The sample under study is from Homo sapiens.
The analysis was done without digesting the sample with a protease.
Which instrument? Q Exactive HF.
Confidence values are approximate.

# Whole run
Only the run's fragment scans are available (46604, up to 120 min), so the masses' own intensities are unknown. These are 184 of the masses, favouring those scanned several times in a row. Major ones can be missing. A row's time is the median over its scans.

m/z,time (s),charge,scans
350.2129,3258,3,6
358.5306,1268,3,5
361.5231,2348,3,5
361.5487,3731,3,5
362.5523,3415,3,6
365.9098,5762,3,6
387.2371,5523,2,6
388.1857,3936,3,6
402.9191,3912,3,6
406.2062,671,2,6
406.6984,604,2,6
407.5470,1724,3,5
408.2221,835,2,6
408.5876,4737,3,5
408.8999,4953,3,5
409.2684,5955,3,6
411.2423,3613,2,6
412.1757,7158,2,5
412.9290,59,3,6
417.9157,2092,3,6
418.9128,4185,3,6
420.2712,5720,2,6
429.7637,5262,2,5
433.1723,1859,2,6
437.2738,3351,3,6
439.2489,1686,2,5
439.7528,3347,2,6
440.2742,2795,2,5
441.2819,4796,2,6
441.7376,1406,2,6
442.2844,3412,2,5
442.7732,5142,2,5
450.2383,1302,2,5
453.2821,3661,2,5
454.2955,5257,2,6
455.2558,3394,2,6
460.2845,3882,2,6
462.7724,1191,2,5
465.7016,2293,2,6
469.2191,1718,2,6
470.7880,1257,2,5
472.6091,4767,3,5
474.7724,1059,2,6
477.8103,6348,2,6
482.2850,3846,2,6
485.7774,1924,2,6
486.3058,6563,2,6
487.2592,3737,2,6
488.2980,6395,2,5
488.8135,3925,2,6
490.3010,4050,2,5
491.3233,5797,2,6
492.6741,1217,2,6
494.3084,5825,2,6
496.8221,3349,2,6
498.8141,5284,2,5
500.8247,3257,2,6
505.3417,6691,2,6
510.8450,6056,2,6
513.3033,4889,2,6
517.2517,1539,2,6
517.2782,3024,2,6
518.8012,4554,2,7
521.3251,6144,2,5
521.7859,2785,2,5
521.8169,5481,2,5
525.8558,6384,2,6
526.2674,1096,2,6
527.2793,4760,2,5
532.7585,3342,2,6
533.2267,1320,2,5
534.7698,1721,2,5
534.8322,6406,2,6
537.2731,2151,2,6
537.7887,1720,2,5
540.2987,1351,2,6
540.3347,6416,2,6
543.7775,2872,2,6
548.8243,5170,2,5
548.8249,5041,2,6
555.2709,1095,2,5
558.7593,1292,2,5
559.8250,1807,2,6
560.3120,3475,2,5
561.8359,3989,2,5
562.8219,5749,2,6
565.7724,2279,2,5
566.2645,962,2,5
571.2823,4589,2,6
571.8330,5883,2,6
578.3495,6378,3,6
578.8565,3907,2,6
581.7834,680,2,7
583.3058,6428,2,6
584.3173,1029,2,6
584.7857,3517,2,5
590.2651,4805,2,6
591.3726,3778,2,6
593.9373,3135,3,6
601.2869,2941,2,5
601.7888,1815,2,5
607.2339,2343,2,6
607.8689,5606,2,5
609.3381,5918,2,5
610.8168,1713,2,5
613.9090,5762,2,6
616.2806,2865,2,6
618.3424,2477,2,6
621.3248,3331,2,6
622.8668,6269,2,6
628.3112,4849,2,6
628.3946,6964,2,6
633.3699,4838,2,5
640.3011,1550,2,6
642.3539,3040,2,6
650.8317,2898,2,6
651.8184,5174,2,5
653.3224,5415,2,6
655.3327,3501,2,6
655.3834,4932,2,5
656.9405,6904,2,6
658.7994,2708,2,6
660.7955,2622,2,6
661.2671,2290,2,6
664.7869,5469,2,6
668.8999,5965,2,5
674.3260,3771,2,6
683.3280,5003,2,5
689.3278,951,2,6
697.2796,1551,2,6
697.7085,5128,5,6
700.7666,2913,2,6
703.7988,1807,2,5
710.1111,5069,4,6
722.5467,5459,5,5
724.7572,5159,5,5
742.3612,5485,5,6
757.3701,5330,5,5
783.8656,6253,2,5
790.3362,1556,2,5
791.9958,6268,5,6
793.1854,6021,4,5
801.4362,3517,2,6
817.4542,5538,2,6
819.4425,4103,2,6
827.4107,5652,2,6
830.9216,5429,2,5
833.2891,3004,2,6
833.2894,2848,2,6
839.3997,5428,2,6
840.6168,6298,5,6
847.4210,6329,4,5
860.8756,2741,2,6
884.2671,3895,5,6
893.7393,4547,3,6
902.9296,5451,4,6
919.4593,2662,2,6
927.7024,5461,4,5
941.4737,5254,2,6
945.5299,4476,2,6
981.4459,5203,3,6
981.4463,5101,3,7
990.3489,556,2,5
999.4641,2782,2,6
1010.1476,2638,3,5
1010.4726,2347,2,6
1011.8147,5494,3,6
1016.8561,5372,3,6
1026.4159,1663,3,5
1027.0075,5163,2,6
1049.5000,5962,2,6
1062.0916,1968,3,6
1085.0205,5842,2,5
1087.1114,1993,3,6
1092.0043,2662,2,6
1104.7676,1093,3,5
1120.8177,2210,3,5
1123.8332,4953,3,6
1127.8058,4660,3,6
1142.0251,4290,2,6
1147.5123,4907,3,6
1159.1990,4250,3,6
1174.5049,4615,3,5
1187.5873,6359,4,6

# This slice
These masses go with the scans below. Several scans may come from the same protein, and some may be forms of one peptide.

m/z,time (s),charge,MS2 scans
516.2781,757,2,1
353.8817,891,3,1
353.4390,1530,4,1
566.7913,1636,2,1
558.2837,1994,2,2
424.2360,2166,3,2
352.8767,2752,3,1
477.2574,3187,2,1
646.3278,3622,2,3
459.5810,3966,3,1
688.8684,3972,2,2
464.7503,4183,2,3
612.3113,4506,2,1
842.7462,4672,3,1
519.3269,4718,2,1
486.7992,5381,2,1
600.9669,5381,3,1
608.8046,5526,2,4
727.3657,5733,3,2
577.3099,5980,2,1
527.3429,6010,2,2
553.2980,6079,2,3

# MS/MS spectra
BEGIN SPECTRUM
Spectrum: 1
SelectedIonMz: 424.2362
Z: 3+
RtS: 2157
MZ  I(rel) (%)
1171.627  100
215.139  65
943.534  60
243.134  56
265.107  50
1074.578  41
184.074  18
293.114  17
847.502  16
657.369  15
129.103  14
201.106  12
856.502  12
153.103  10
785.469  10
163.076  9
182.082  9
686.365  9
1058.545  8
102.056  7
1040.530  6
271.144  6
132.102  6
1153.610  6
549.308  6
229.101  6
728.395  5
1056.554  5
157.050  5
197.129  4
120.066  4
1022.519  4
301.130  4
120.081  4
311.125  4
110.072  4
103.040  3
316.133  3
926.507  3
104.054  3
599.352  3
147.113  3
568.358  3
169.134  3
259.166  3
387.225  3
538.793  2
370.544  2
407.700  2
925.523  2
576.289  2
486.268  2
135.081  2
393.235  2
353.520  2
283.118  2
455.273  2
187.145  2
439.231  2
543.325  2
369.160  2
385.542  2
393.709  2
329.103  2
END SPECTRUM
Fragment matches:
m/z 1171.627: y11
m/z 215.139: y2-H2O
m/z 943.534: y9
m/z 1074.578: y10
m/z 657.369: y6
m/z 201.106: internal PM-CO
m/z 856.502: y8
m/z 785.469: y7
m/z 132.102: y1
m/z 1153.610: y11-H2O
m/z 229.101: internal PM
m/z 197.129: b2
m/z 316.133: internal PMS
m/z 926.507: y9-NH3
m/z 104.054: M immonium
m/z 169.134: a2
m/z 387.225: y4
m/z 925.523: y9-H2O
m/z 393.235: y7²⁺
m/z 543.325: y5
Interpretation: VPMSAKNRPGTL (confidence 99%)
Source protein: Sickle tail protein homolog (KIAA1217, Q5T5P2)

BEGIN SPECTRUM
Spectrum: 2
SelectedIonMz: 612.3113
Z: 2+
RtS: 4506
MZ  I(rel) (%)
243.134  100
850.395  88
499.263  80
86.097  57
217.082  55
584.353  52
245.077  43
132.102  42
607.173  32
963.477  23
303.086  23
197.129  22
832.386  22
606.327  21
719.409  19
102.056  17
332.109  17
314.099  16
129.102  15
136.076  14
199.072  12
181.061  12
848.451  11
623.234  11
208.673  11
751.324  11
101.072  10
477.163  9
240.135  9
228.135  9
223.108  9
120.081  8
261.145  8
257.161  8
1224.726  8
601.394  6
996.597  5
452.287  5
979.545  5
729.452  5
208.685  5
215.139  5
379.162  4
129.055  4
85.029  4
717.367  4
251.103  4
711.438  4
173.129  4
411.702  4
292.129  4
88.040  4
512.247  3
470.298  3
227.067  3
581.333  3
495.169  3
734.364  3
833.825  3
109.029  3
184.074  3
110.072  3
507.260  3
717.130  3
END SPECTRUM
Fragment matches:
m/z 243.134: y2-H2O
m/z 850.395: b7
m/z 86.097: L/I immonium
m/z 217.082: a2
m/z 245.077: b2
m/z 132.102: y1
m/z 963.477: b8
m/z 832.386: b7-H2O
m/z 102.056: E immonium
m/z 332.109: b3
m/z 314.099: b3-H2O
m/z 136.076: Y immonium
m/z 623.234: b5
m/z 751.324: b6
m/z 101.072: Q immonium
m/z 477.163: b4-H2O
m/z 223.108: internal SY-CO
m/z 261.145: y2
m/z 257.161: internal QK
m/z 601.394: y5
m/z 979.545: y8
m/z 729.452: y6
m/z 379.162: internal SYQ
m/z 251.103: internal SY
m/z 711.438: y6-H2O
m/z 292.129: internal YQ
m/z 88.040: a1
m/z 470.298: internal KVIE
m/z 227.067: b2-H2O
m/z 495.169: b4
m/z 507.260: internal SYQK
Interpretation: DESYQKVIEL (confidence 99%)
Source protein: Lymphokine-activated killer T-cell-originated protein kinase (PBK, Q96KB5)

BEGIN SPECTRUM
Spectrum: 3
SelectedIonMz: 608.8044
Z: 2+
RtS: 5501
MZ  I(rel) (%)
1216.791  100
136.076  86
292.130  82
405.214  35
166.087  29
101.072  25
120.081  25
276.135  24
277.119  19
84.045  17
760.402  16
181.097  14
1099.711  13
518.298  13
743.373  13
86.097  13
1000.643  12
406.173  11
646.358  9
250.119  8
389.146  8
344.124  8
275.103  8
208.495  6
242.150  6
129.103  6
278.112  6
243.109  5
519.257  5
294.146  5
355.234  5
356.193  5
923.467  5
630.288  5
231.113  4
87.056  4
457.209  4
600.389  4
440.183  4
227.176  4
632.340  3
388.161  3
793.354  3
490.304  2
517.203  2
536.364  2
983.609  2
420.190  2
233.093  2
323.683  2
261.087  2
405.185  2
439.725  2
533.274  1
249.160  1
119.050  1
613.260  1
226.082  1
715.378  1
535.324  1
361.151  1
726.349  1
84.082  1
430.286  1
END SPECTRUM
Fragment matches:
m/z 136.076: Y immonium
m/z 292.130: b2
m/z 405.214: b3
m/z 166.087: y1
m/z 101.072: Q immonium
m/z 120.081: F immonium
m/z 276.135: y2-H2O
m/z 277.119: y2-NH3
m/z 84.045: Q-NH3 immonium
m/z 760.402: b6
m/z 518.298: b4
m/z 743.373: b6-NH3
m/z 86.097: L/I immonium
m/z 406.173: internal QNY
m/z 646.358: b5
m/z 250.119: internal NY-CO
m/z 275.103: b2-NH3
m/z 242.150: internal QI
m/z 278.112: internal NY
m/z 243.109: internal QN
m/z 519.257: internal LQNY
m/z 294.146: y2
m/z 355.234: internal QIL
m/z 356.193: internal LQN
m/z 923.467: b7
m/z 87.056: N immonium
m/z 457.209: y3
m/z 440.183: y3-NH3
m/z 227.176: internal IL
m/z 490.304: a4
Interpretation: YQILQNYQF (confidence 99%)
Source protein: Exportin-T (XPOT, O43592)

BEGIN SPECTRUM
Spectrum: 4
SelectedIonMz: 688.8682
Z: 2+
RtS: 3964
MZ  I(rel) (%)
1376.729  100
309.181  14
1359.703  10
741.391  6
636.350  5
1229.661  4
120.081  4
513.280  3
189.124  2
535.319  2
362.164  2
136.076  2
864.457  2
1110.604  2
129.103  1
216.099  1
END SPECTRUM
Fragment matches:
m/z 1376.729: precursor
m/z 741.391: b6
m/z 636.350: y5
m/z 120.081: F immonium
m/z 513.280: b4
m/z 864.457: y7
m/z 1110.604: b9
Interpretation: RQIDLDVNRTF (confidence 90%)
Source protein: USP6 N-terminal-like protein (USP6NL, Q92738)

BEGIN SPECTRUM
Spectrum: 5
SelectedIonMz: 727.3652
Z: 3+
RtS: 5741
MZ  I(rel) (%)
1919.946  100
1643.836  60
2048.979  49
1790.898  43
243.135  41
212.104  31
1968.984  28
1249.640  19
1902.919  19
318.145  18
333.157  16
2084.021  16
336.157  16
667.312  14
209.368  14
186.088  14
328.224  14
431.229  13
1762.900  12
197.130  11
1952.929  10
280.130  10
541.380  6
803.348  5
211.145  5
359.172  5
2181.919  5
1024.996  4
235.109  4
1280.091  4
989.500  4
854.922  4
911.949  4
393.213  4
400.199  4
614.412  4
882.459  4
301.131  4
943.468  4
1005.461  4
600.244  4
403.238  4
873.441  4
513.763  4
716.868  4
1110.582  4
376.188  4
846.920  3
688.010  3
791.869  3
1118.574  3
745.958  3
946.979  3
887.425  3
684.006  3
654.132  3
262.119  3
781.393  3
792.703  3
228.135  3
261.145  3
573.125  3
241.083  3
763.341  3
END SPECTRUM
Fragment matches:
m/z 1919.946: b16
m/z 1643.836: b14
m/z 2048.979: b17
m/z 1790.898: b15
m/z 243.135: y2-H2O
m/z 212.104: b2
m/z 1968.984: y16
m/z 1249.640: y10
m/z 1902.919: b16-NH3
m/z 1762.900: a15
m/z 803.348: b7
m/z 359.172: b3
m/z 1024.996: b17²⁺
m/z 235.109: internal FS
m/z 301.131: internal NW
m/z 1005.461: y8-H2O
m/z 600.244: b6-NH3
m/z 513.763: b9-H2O²⁺
m/z 262.119: internal NF
m/z 261.145: y2
Interpretation: PNFSGNWKIIRSENFEEL (confidence 90%)
Source protein: Cellular retinoic acid-binding protein 2 (CRABP2, P29373)

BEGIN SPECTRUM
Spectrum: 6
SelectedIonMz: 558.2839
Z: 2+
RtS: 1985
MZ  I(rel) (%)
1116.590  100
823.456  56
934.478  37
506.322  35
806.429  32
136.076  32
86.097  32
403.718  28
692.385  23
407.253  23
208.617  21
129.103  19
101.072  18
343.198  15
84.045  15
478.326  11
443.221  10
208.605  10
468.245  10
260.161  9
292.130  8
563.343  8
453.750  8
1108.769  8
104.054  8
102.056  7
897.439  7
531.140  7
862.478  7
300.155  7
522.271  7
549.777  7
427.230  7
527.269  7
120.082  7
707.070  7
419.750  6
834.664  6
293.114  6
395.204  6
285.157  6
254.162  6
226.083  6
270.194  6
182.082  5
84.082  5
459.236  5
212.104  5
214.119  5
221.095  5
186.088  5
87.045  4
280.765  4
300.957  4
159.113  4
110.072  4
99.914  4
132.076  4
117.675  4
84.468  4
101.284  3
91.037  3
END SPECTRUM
Fragment matches:
m/z 506.322: b4
m/z 806.429: b7
m/z 136.076: Y immonium
m/z 86.097: L/I immonium
m/z 403.718: b7²⁺
m/z 692.385: b6
m/z 407.253: b3
m/z 101.072: Q immonium
m/z 84.045: E-H2O immonium
m/z 478.326: a4
m/z 292.130: y2-H2O
m/z 563.343: b5
m/z 102.056: E immonium
m/z 549.777: precursor-NH3²⁺
m/z 293.114: y2-NH3
m/z 395.204: b7-NH3²⁺
m/z 270.194: b2
m/z 182.082: y1
m/z 459.236: b8-NH3²⁺
m/z 110.072: H immonium
Interpretation: RLHVGENQY (confidence 99%)
Source protein: Zinc finger protein 606 (ZNF606, Q8WXB4)

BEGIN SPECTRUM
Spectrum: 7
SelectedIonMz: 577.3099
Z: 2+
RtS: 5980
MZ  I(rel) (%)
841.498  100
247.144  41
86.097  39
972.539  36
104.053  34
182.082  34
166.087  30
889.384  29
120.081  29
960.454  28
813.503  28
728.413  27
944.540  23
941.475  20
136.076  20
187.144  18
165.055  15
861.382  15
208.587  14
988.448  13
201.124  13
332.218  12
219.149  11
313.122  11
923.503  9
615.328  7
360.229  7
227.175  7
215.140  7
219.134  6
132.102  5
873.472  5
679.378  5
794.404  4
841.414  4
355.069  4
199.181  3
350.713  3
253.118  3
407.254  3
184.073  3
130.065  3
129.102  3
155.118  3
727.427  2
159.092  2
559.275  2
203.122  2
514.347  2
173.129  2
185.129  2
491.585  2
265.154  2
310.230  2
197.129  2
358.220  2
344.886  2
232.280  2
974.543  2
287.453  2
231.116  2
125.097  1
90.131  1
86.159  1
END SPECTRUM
Fragment matches:
m/z 841.498: b7
m/z 86.097: L/I immonium
m/z 972.539: b8
m/z 104.053: M immonium
m/z 182.082: y1
m/z 813.503: a7
m/z 728.413: b6
m/z 944.540: a8
m/z 136.076: Y immonium
m/z 313.122: y2
m/z 923.503: y7
m/z 615.328: b5
m/z 227.175: internal IL
m/z 199.181: internal IL-CO
m/z 203.122: a2
m/z 231.116: b2
Interpretation: VMIRDILMY (confidence 99%)
Source protein: Cullin-3 (CUL3, Q13618)

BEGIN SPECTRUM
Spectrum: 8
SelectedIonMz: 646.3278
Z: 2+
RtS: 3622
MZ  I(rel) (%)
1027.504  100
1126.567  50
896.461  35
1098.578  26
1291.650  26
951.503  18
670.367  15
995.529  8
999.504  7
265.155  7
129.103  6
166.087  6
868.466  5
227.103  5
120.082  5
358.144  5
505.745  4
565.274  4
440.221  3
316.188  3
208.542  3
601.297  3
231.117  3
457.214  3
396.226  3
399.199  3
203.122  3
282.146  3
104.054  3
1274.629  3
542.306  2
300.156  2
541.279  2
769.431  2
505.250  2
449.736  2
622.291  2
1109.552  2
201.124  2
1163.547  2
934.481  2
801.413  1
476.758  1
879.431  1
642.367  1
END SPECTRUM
Fragment matches:
m/z 1027.504: b8
m/z 1126.567: b9
m/z 896.461: b7
m/z 1098.578: a9
m/z 1291.650: precursor
m/z 670.367: b5
m/z 999.504: a8
m/z 265.155: y2
m/z 166.087: y1
m/z 868.466: a7
m/z 227.103: internal PE
m/z 120.082: F immonium
m/z 358.144: internal PEM
m/z 505.745: b8-NH3²⁺
m/z 440.221: b7-NH3²⁺
m/z 231.117: internal MV
m/z 457.214: internal PEMV
m/z 203.122: internal MV-CO
m/z 104.054: M immonium
m/z 542.306: b4
m/z 505.250: b8-H2O²⁺
m/z 622.291: y5
m/z 1109.552: b9-NH3
m/z 1163.547: y9
m/z 879.431: b7-NH3
m/z 642.367: a5
Interpretation: KQREQPEMVF (confidence 99%)
Source protein: Protein transport protein Sec24D (SEC24D, O94855)

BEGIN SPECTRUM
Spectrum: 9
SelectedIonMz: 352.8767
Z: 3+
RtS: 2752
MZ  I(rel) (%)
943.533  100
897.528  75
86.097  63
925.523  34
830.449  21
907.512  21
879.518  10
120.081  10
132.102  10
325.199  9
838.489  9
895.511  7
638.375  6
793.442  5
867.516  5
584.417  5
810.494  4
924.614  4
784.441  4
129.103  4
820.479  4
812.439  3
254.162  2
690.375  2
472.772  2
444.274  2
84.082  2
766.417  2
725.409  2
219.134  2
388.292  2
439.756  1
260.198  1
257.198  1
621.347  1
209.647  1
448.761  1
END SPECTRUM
Fragment matches:
m/z 943.533: y8
m/z 897.528: a8
m/z 86.097: L/I immonium
m/z 925.523: b8
m/z 907.512: b8-H2O
m/z 132.102: y1
m/z 838.489: b7
m/z 638.375: b5
m/z 810.494: a7
m/z 820.479: b7-H2O
m/z 254.162: internal PR
m/z 690.375: y6
m/z 725.409: internal PRDRIS
m/z 219.134: y2
m/z 621.347: b5-NH3
Interpretation: IPRDRISSL (confidence 99%)
Source protein: Sickle tail protein homolog (KIAA1217, Q5T5P2)

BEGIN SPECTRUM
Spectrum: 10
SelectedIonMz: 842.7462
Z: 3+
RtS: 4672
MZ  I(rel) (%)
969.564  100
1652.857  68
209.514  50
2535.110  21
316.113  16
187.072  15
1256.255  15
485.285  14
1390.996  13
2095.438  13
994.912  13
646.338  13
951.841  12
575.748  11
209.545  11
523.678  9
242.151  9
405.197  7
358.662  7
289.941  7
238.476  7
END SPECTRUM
Fragment matches:
m/z 969.564: y8
m/z 1652.857: y15
m/z 316.113: b3
m/z 187.072: b2
m/z 485.285: y8²⁺
m/z 646.338: y5
m/z 242.151: internal LQ
m/z 405.197: y3
Interpretation: ADELDDSKPPPSSSMPLILQEEK (confidence 90%)
Source protein: Dystroglycan 1 (DAG1, Q14118)

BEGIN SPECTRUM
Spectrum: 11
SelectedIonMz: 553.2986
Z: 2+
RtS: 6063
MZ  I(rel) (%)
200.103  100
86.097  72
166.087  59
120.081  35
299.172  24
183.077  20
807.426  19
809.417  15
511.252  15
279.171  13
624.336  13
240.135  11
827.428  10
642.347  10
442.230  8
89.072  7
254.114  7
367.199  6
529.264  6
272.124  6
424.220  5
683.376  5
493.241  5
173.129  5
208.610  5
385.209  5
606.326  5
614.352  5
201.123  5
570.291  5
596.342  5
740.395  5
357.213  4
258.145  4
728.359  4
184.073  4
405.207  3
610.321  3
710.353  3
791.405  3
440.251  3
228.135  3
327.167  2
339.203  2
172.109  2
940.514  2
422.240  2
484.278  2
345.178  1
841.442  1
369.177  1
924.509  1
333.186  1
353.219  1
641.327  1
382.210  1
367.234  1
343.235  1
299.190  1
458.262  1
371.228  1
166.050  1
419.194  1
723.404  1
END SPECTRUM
Fragment matches:
m/z 200.103: b2
m/z 86.097: L/I immonium
m/z 166.087: y1
m/z 120.081: F immonium
m/z 299.172: b3
m/z 183.077: b2-NH3
m/z 807.426: y8
m/z 809.417: b9-H2O
m/z 279.171: y2
m/z 240.135: internal SLG-H2O
m/z 827.428: b9
m/z 442.230: internal PSSLG
m/z 254.114: internal PSS-H2O
m/z 529.264: internal PSSLGS
m/z 272.124: internal PSS
m/z 683.376: b7
m/z 173.129: internal SL-CO
m/z 385.209: internal PSSL
m/z 201.123: internal SL
m/z 570.291: b6
m/z 740.395: b8
m/z 258.145: internal SLG
m/z 228.135: internal QV
m/z 172.109: a2
m/z 940.514: b10
m/z 345.178: internal SSLG
m/z 371.228: internal LGSL
Interpretation: AQVPSSLGSLF (confidence 99%)
Source protein: Armadillo repeat-containing X-linked protein 3 (ARMCX3, Q9UH62)

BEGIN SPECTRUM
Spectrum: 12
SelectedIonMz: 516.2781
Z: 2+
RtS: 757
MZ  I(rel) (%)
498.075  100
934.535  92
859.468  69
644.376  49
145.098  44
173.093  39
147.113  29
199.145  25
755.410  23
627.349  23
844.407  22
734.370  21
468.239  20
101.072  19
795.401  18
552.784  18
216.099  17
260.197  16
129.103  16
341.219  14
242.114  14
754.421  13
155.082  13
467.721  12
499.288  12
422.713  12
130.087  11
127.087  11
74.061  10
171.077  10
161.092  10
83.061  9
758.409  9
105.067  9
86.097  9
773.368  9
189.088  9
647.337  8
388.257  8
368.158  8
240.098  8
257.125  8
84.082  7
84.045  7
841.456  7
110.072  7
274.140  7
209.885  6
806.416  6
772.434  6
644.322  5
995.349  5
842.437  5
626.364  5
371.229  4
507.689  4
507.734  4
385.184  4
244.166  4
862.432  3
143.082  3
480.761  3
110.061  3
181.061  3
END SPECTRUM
Fragment matches:
m/z 859.468: y7
m/z 644.376: y5
m/z 145.098: a2
m/z 173.093: b2
m/z 147.113: y1
m/z 755.410: y6-NH3
m/z 627.349: y5-NH3
m/z 101.072: Q immonium
m/z 260.197: y2
m/z 129.103: y1-H2O
m/z 242.114: b3-H2O
m/z 155.082: b2-H2O
m/z 499.288: y4-NH3
m/z 130.087: y1-NH3
m/z 74.061: T immonium
m/z 86.097: L/I immonium
m/z 388.257: y3
m/z 84.082: K-NH3 immonium
m/z 84.045: Q-NH3 immonium
m/z 841.456: y7-H2O
m/z 772.434: y6
m/z 842.437: y7-NH3
m/z 371.229: y3-NH3
m/z 385.184: internal QQQ
m/z 480.761: y8²⁺
Interpretation: ATSQQQQLK (confidence 99%)
Source protein: Cullin-4B (CUL4B, Q13620)

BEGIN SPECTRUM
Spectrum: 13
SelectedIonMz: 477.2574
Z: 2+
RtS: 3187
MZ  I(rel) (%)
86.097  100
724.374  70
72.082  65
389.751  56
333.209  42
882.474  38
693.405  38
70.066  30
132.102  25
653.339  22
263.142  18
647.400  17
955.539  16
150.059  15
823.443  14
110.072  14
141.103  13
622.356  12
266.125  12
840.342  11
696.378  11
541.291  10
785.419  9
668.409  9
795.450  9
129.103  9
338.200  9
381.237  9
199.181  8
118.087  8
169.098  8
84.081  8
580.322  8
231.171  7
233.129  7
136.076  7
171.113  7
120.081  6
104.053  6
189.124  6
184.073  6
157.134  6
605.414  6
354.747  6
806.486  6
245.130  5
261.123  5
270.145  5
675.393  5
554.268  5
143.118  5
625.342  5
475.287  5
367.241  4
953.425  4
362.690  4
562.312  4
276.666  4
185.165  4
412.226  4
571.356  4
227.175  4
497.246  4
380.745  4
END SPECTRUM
Fragment matches:
m/z 72.082: V immonium
m/z 882.474: y8
m/z 70.066: P immonium
m/z 141.103: a2
m/z 622.356: y6
m/z 785.419: y7
m/z 118.087: y1
m/z 169.098: b2
m/z 84.081: K-NH3 immonium
m/z 136.076: Y immonium
m/z 171.113: y2-H2O
m/z 120.081: F immonium
m/z 189.124: y2
m/z 475.287: y5
Interpretation: APYFKGTAV (confidence 99%)
Source protein: Thioredoxin-dependent peroxide reductase, mitochondrial (PRDX3, P30048)

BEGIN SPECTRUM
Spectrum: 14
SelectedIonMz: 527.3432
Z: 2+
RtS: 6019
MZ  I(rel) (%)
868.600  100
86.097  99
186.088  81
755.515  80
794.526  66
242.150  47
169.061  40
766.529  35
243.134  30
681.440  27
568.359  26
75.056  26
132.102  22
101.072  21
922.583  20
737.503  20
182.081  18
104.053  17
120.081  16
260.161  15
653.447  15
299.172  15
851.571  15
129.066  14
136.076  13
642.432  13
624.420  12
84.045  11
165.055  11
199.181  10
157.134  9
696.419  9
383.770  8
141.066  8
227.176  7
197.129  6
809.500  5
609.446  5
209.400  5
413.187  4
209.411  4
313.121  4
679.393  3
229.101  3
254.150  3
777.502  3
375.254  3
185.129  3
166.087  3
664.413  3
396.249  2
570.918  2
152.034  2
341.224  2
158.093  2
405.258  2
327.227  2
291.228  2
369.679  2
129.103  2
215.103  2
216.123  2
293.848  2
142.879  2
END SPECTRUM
Fragment matches:
m/z 868.600: y7
m/z 86.097: L/I immonium
m/z 186.088: b2
m/z 755.515: y6
m/z 794.526: b7
m/z 242.150: y2-H2O
m/z 169.061: b2-NH3
m/z 766.529: a7
m/z 243.134: y2-NH3
m/z 681.440: b6
m/z 568.359: b5
m/z 132.102: y1
m/z 101.072: Q immonium
m/z 922.583: b8
m/z 260.161: y2
m/z 653.447: a6
m/z 299.172: b3
m/z 851.571: y7-NH3
m/z 642.432: y5
m/z 84.045: Q-NH3 immonium
m/z 199.181: internal IL-CO
m/z 227.176: internal IL
m/z 777.502: b7-NH3
m/z 664.413: b6-NH3
m/z 341.224: b6²⁺
m/z 158.093: a2
Interpretation: GQILRIIQL (confidence 99%)
Source protein: Focadhesin (FOCAD, Q5VW36)

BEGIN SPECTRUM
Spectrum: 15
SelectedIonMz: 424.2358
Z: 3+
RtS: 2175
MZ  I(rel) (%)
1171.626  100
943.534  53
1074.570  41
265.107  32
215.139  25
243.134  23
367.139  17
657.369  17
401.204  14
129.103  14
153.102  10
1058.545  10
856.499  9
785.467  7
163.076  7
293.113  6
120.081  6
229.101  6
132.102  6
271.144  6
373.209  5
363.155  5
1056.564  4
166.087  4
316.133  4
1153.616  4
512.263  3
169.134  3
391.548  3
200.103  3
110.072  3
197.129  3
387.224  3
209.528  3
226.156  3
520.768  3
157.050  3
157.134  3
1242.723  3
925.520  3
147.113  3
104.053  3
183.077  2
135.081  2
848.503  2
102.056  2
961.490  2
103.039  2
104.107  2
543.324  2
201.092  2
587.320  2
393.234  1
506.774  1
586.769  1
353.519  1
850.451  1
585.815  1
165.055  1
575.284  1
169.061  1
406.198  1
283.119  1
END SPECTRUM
The same precursor as scan 1 and at about the same time. Shared peaks include scan 1's y5, y6, y7, y7²⁺, y8, y9, y10 and y11.
Fragment matches:
m/z 1171.626: y11
m/z 943.534: y9
m/z 1074.570: y10
m/z 215.139: y2-H2O
m/z 657.369: y6
m/z 856.499: y8
m/z 785.467: y7
m/z 229.101: internal PM
m/z 132.102: y1
m/z 1056.564: y10-H2O
m/z 316.133: internal PMS
m/z 1153.616: y11-H2O
m/z 169.134: a2
m/z 197.129: b2
m/z 387.224: y4
m/z 925.520: y9-H2O
m/z 104.053: M immonium
m/z 543.324: y5
m/z 393.234: y7²⁺
Interpretation: VPMSAKNRPGTL (confidence 99%)
Source protein: Sickle tail protein homolog (KIAA1217, Q5T5P2)

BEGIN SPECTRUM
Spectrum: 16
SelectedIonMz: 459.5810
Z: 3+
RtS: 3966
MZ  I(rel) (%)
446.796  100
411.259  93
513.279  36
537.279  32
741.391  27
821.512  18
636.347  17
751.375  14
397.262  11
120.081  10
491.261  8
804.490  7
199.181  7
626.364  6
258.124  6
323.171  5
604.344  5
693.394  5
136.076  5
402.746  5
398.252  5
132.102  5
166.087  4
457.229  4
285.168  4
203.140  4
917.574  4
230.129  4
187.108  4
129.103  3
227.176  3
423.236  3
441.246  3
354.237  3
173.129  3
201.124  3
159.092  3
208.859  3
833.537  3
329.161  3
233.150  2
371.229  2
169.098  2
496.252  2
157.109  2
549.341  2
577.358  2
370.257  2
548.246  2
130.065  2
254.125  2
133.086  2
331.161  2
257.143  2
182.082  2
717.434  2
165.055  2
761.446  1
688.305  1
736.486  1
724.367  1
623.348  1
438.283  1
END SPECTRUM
Same neutral mass as scan 4, in a different charge state and at about the same time. Shared peaks include that scan's b4, b6 and y5.
Fragment matches:
m/z 513.279: b4
m/z 537.279: y4
m/z 741.391: b6
m/z 636.347: y5
m/z 751.375: y6
m/z 120.081: F immonium
m/z 626.364: b5
m/z 398.252: b3
m/z 166.087: y1
m/z 457.229: internal IDLD
m/z 285.168: b2
m/z 423.236: y3
m/z 496.252: b4-NH3
m/z 370.257: a3
m/z 257.143: b4²⁺
m/z 724.367: b6-NH3
Interpretation: RQIDLDVNRTF (confidence 99%)
Source protein: USP6 N-terminal-like protein (USP6NL, Q92738)

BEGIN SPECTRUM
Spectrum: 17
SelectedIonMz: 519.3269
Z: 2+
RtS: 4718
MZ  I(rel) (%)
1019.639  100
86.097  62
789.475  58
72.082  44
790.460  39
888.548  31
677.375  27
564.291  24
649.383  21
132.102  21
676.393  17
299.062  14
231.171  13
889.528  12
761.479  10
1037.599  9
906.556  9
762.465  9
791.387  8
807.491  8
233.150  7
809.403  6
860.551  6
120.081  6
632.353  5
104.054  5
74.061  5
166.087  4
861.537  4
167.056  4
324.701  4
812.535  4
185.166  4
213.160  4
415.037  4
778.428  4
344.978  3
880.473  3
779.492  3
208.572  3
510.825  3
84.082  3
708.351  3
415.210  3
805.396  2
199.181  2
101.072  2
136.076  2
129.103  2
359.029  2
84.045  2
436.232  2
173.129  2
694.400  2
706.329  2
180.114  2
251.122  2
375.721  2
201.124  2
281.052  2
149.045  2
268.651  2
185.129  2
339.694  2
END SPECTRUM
Fragment matches:
m/z 86.097: L/I immonium
m/z 789.475: b7-H2O
m/z 72.082: V immonium
m/z 790.460: b7-NH3
m/z 888.548: b8-H2O
m/z 677.375: b6-NH3
m/z 564.291: b5-NH3
m/z 132.102: y1
m/z 676.393: b6-H2O
m/z 231.171: y2
m/z 889.528: b8-NH3
m/z 906.556: b8
m/z 807.491: b7
m/z 812.535: y7
m/z 213.160: y2-H2O
m/z 779.492: a7
m/z 101.072: a1
m/z 84.045: Q-NH3 immonium
m/z 436.232: b4-NH3
m/z 694.400: b6
Interpretation: QPARQILVL (confidence 99%)
Source protein: Sterol regulatory element-binding protein cleavage-activating protein (SCAP, Q12770)

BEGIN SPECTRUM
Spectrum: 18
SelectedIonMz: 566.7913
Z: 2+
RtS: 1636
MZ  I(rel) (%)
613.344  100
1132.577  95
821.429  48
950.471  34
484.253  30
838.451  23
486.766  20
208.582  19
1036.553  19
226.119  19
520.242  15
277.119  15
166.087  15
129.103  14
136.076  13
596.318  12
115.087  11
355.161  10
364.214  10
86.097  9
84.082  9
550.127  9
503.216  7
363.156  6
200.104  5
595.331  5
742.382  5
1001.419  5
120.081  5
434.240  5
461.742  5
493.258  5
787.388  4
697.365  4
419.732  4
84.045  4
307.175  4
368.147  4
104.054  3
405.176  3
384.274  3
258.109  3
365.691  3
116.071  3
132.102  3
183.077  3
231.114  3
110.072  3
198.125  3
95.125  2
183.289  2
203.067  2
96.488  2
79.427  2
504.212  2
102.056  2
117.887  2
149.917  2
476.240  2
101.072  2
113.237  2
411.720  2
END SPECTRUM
Fragment matches:
m/z 613.344: b5
m/z 1132.577: precursor
m/z 821.429: b7-NH3
m/z 950.471: b8-NH3
m/z 484.253: b8²⁺
m/z 838.451: b7
m/z 226.119: internal PQ
m/z 520.242: y4
m/z 277.119: y2-H2O
m/z 166.087: y1
m/z 596.318: b5-NH3
m/z 355.161: internal PQE
m/z 84.082: K-NH3 immonium
m/z 503.216: y4-NH3
m/z 595.331: b5-H2O
m/z 120.081: F immonium
m/z 419.732: b7²⁺
m/z 84.045: E-H2O immonium
m/z 307.175: b5²⁺
m/z 405.176: y3-H2O
m/z 384.274: b3
m/z 258.109: internal QE
m/z 198.125: internal PQ-CO
m/z 102.056: E immonium
m/z 101.072: Q immonium
Interpretation: RVKNDPQEF (confidence 90%)
Source protein: Zinc finger protein 438 (ZNF438, Q7Z4V0)

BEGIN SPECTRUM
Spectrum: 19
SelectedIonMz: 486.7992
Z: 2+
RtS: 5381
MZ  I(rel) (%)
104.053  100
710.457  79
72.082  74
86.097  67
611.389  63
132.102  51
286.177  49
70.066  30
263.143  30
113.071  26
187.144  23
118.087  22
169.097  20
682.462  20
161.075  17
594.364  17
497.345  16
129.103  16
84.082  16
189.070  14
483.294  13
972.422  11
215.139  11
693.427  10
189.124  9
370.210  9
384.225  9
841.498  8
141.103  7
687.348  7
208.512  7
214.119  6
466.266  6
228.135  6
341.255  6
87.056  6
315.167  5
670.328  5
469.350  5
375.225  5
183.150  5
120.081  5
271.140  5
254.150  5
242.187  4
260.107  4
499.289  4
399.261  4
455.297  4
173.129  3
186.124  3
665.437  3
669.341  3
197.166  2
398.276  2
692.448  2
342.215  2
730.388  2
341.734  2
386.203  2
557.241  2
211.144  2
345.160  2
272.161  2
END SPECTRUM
Fragment matches:
m/z 104.053: M immonium
m/z 710.457: b7
m/z 72.082: V immonium
m/z 86.097: L/I immonium
m/z 611.389: b6
m/z 132.102: y1
m/z 263.143: y2
m/z 682.462: a7
m/z 594.364: b6-NH3
m/z 497.345: b5
m/z 84.082: K-NH3 immonium
m/z 693.427: b7-NH3
m/z 370.210: internal GVNV
m/z 384.225: internal LGVN
m/z 841.498: b8
m/z 214.119: internal VN
m/z 341.255: b3
m/z 87.056: N immonium
m/z 469.350: a5
m/z 271.140: internal GVN
m/z 186.124: internal VN-CO
m/z 398.276: b4
m/z 692.448: b7-H2O
m/z 211.144: b2-NH3
m/z 345.160: internal NVM
Interpretation: KVLGVNVML (confidence 99%)
Source protein: Cellular retinoic acid-binding protein 2 (CRABP2, P29373)
Probably mixed in: GMASLNLPAV (2+), giving y1 118.087, b2 189.070, y2 189.124, b3 260.107, y3 286.177, y4 399.261, b7 687.348

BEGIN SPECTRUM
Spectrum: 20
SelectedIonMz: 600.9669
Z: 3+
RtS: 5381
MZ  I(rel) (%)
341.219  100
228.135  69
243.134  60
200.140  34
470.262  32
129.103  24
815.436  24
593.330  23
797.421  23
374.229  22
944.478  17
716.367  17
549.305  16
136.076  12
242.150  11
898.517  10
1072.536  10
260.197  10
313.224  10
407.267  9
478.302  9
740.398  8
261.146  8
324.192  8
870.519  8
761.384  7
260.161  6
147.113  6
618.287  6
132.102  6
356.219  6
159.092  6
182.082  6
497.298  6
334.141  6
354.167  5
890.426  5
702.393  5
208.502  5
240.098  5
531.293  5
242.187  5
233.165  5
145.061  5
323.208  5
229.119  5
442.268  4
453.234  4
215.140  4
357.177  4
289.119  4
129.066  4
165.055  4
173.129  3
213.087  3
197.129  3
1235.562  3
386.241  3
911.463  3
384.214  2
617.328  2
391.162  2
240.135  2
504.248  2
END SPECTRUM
Fragment matches:
m/z 129.103: y1-H2O
m/z 593.330: y5
m/z 797.421: y7
m/z 549.305: b5
m/z 136.076: Y immonium
m/z 260.197: y2
m/z 407.267: y3
m/z 478.302: y4
m/z 740.398: y6
m/z 761.384: b7
m/z 147.113: y1
m/z 618.287: y11-NH3²⁺
m/z 334.141: internal FDA
m/z 890.426: b8
m/z 531.293: b5-H2O
m/z 242.187: y2-H2O
m/z 145.061: b2
m/z 1235.562: y11-NH3
m/z 386.241: b4
m/z 911.463: y8
m/z 391.162: internal GFDA
m/z 240.135: b3-H2O
m/z 504.248: internal KYPD
Interpretation: GSLKYPDENGFDAFLK (confidence 99%)
Source protein: Nardilysin (NRDC, O43847)

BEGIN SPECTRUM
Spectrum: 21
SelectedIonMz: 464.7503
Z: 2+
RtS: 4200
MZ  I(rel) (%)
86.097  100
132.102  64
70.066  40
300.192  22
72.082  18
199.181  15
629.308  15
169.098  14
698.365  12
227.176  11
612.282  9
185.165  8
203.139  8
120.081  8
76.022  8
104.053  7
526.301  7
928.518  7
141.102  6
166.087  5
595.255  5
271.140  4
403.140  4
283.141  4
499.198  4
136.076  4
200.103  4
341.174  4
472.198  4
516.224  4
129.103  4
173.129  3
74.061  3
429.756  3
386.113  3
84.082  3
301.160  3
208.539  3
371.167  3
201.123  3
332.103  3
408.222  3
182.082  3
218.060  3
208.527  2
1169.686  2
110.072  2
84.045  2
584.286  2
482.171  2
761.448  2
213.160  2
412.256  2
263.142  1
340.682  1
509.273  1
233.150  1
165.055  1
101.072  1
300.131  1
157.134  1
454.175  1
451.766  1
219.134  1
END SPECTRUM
Fragment matches:
m/z 86.097: L/I immonium
m/z 132.102: y1
m/z 70.066: P immonium
m/z 300.192: y3
m/z 199.181: a2
m/z 629.308: b6
m/z 169.098: internal PA
m/z 227.176: b2
m/z 612.282: b6-NH3
m/z 203.139: y2
m/z 526.301: b5
m/z 141.102: internal PA-CO
m/z 403.140: internal ANNC
m/z 332.103: internal NNC
m/z 218.060: internal NC
m/z 412.256: b4
m/z 509.273: b5-NH3
m/z 300.131: internal ANN
Interpretation: ILANNCPAL (confidence 99%)
Source protein: Large ribosomal subunit protein eL30 (RPL30, P62888)

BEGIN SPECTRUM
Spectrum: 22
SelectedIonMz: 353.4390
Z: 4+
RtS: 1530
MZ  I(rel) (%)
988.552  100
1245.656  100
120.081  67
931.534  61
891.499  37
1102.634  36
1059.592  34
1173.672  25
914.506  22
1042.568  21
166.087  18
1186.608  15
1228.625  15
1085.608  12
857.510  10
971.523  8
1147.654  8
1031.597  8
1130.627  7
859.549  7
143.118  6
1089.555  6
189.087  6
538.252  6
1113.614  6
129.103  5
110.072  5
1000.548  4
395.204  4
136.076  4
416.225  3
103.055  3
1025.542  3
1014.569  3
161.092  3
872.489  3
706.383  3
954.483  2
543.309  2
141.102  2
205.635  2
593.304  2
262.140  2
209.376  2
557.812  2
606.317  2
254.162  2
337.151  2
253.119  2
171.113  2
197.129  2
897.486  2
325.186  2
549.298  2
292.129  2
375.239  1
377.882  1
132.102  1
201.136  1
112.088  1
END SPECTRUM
Fragment matches:
m/z 1245.656: b10
m/z 120.081: F immonium
m/z 931.534: b7
m/z 1102.634: a9
m/z 1059.592: b8
m/z 914.506: b7-NH3
m/z 1042.568: b8-NH3
m/z 166.087: y1
m/z 1228.625: b10-NH3
m/z 1031.597: a8
m/z 1130.627: b9
m/z 110.072: H immonium
m/z 205.635: b3²⁺
m/z 254.162: b2
m/z 112.088: R-NH3 immonium
Interpretation: RPRHLRDQADF (confidence 99%)
Source protein: Myosin-14 (MYH14, Q7Z406)

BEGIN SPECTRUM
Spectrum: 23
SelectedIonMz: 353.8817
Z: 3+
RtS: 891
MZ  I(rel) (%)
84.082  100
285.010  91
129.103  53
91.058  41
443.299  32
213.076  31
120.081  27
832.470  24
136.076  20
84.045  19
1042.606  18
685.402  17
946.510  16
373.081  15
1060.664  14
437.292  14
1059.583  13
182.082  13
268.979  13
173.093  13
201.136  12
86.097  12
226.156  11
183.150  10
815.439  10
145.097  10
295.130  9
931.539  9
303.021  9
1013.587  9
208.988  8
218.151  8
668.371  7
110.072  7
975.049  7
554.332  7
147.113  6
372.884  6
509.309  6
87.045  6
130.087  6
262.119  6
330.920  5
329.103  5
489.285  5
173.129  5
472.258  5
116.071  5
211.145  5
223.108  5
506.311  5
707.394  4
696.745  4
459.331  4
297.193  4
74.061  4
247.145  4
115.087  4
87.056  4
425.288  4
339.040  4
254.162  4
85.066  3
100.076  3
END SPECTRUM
Fragment matches:
m/z 84.082: K-NH3 immonium
m/z 129.103: y1-H2O
m/z 443.299: y4
m/z 120.081: F immonium
m/z 832.470: y7
m/z 84.045: Q-NH3 immonium
m/z 685.402: y6
m/z 815.439: y7-NH3
m/z 931.539: y8
m/z 218.151: y2
m/z 668.371: y6-NH3
m/z 554.332: y5-NH3
m/z 147.113: y1
m/z 130.087: y1-NH3
m/z 489.285: b4
m/z 472.258: b4-NH3
m/z 211.145: b2-NH3
m/z 297.193: internal PKA
m/z 74.061: y1²⁺
m/z 87.056: N immonium
m/z 425.288: y4-H2O
Interpretation: KVFNQPKAK (confidence 99%)
Source protein: Cytoskeleton-associated protein 5 (CKAP5, Q14008)

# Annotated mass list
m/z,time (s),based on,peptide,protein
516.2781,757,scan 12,ATSQQQQLK,CUL4B
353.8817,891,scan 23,KVFNQPKAK,CKAP5
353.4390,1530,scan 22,RPRHLRDQADF,MYH14
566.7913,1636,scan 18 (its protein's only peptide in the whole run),RVKNDPQEF,ZNF438 (rests on one peptide)
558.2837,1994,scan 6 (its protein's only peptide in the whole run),RLHVGENQY,ZNF606 (rests on one peptide)
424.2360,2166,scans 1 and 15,VPMSAKNRPGTL,KIAA1217
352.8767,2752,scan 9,IPRDRISSL,KIAA1217
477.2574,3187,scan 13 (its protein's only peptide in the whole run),APYFKGTAV,PRDX3 (rests on one peptide)
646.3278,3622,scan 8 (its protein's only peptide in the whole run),KQREQPEMVF,SEC24D (rests on one peptide)
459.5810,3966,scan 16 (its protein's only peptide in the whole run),RQIDLDVNRTF,USP6NL (rests on one peptide)
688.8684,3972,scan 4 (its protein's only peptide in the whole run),RQIDLDVNRTF,USP6NL (rests on one peptide)
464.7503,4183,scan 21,ILANNCPAL,RPL30
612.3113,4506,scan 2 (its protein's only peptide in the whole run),DESYQKVIEL,PBK (rests on one peptide)
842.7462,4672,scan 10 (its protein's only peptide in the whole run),ADELDDSKPPPSSSMPLILQEEK,DAG1 (rests on one peptide)
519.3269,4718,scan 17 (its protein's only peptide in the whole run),QPARQILVL,SCAP (rests on one peptide)
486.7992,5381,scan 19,KVLGVNVML,CRABP2
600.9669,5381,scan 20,GSLKYPDENGFDAFLK,NRDC
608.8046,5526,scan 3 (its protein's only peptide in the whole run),YQILQNYQF,XPOT (rests on one peptide)
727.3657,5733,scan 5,PNFSGNWKIIRSENFEEL,CRABP2
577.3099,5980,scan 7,VMIRDILMY,CUL3
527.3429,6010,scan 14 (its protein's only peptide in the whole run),GQILRIIQL,FOCAD (rests on one peptide)
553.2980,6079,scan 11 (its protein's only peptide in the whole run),AQVPSSLGSLF,ARMCX3 (rests on one peptide)

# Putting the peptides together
- Scans 1, 9 and 15: 2 peptides of Sickle tail protein homolog (KIAA1217, Q5T5P2). These scans cover residues 346-354 and 1750-1761 of its 1943 residues.
- Scans 5 and 19: 2 peptides of Cellular retinoic acid-binding protein 2 (CRABP2, P29373). These scans cover residues 2-19 and 21-29 of its 138 residues.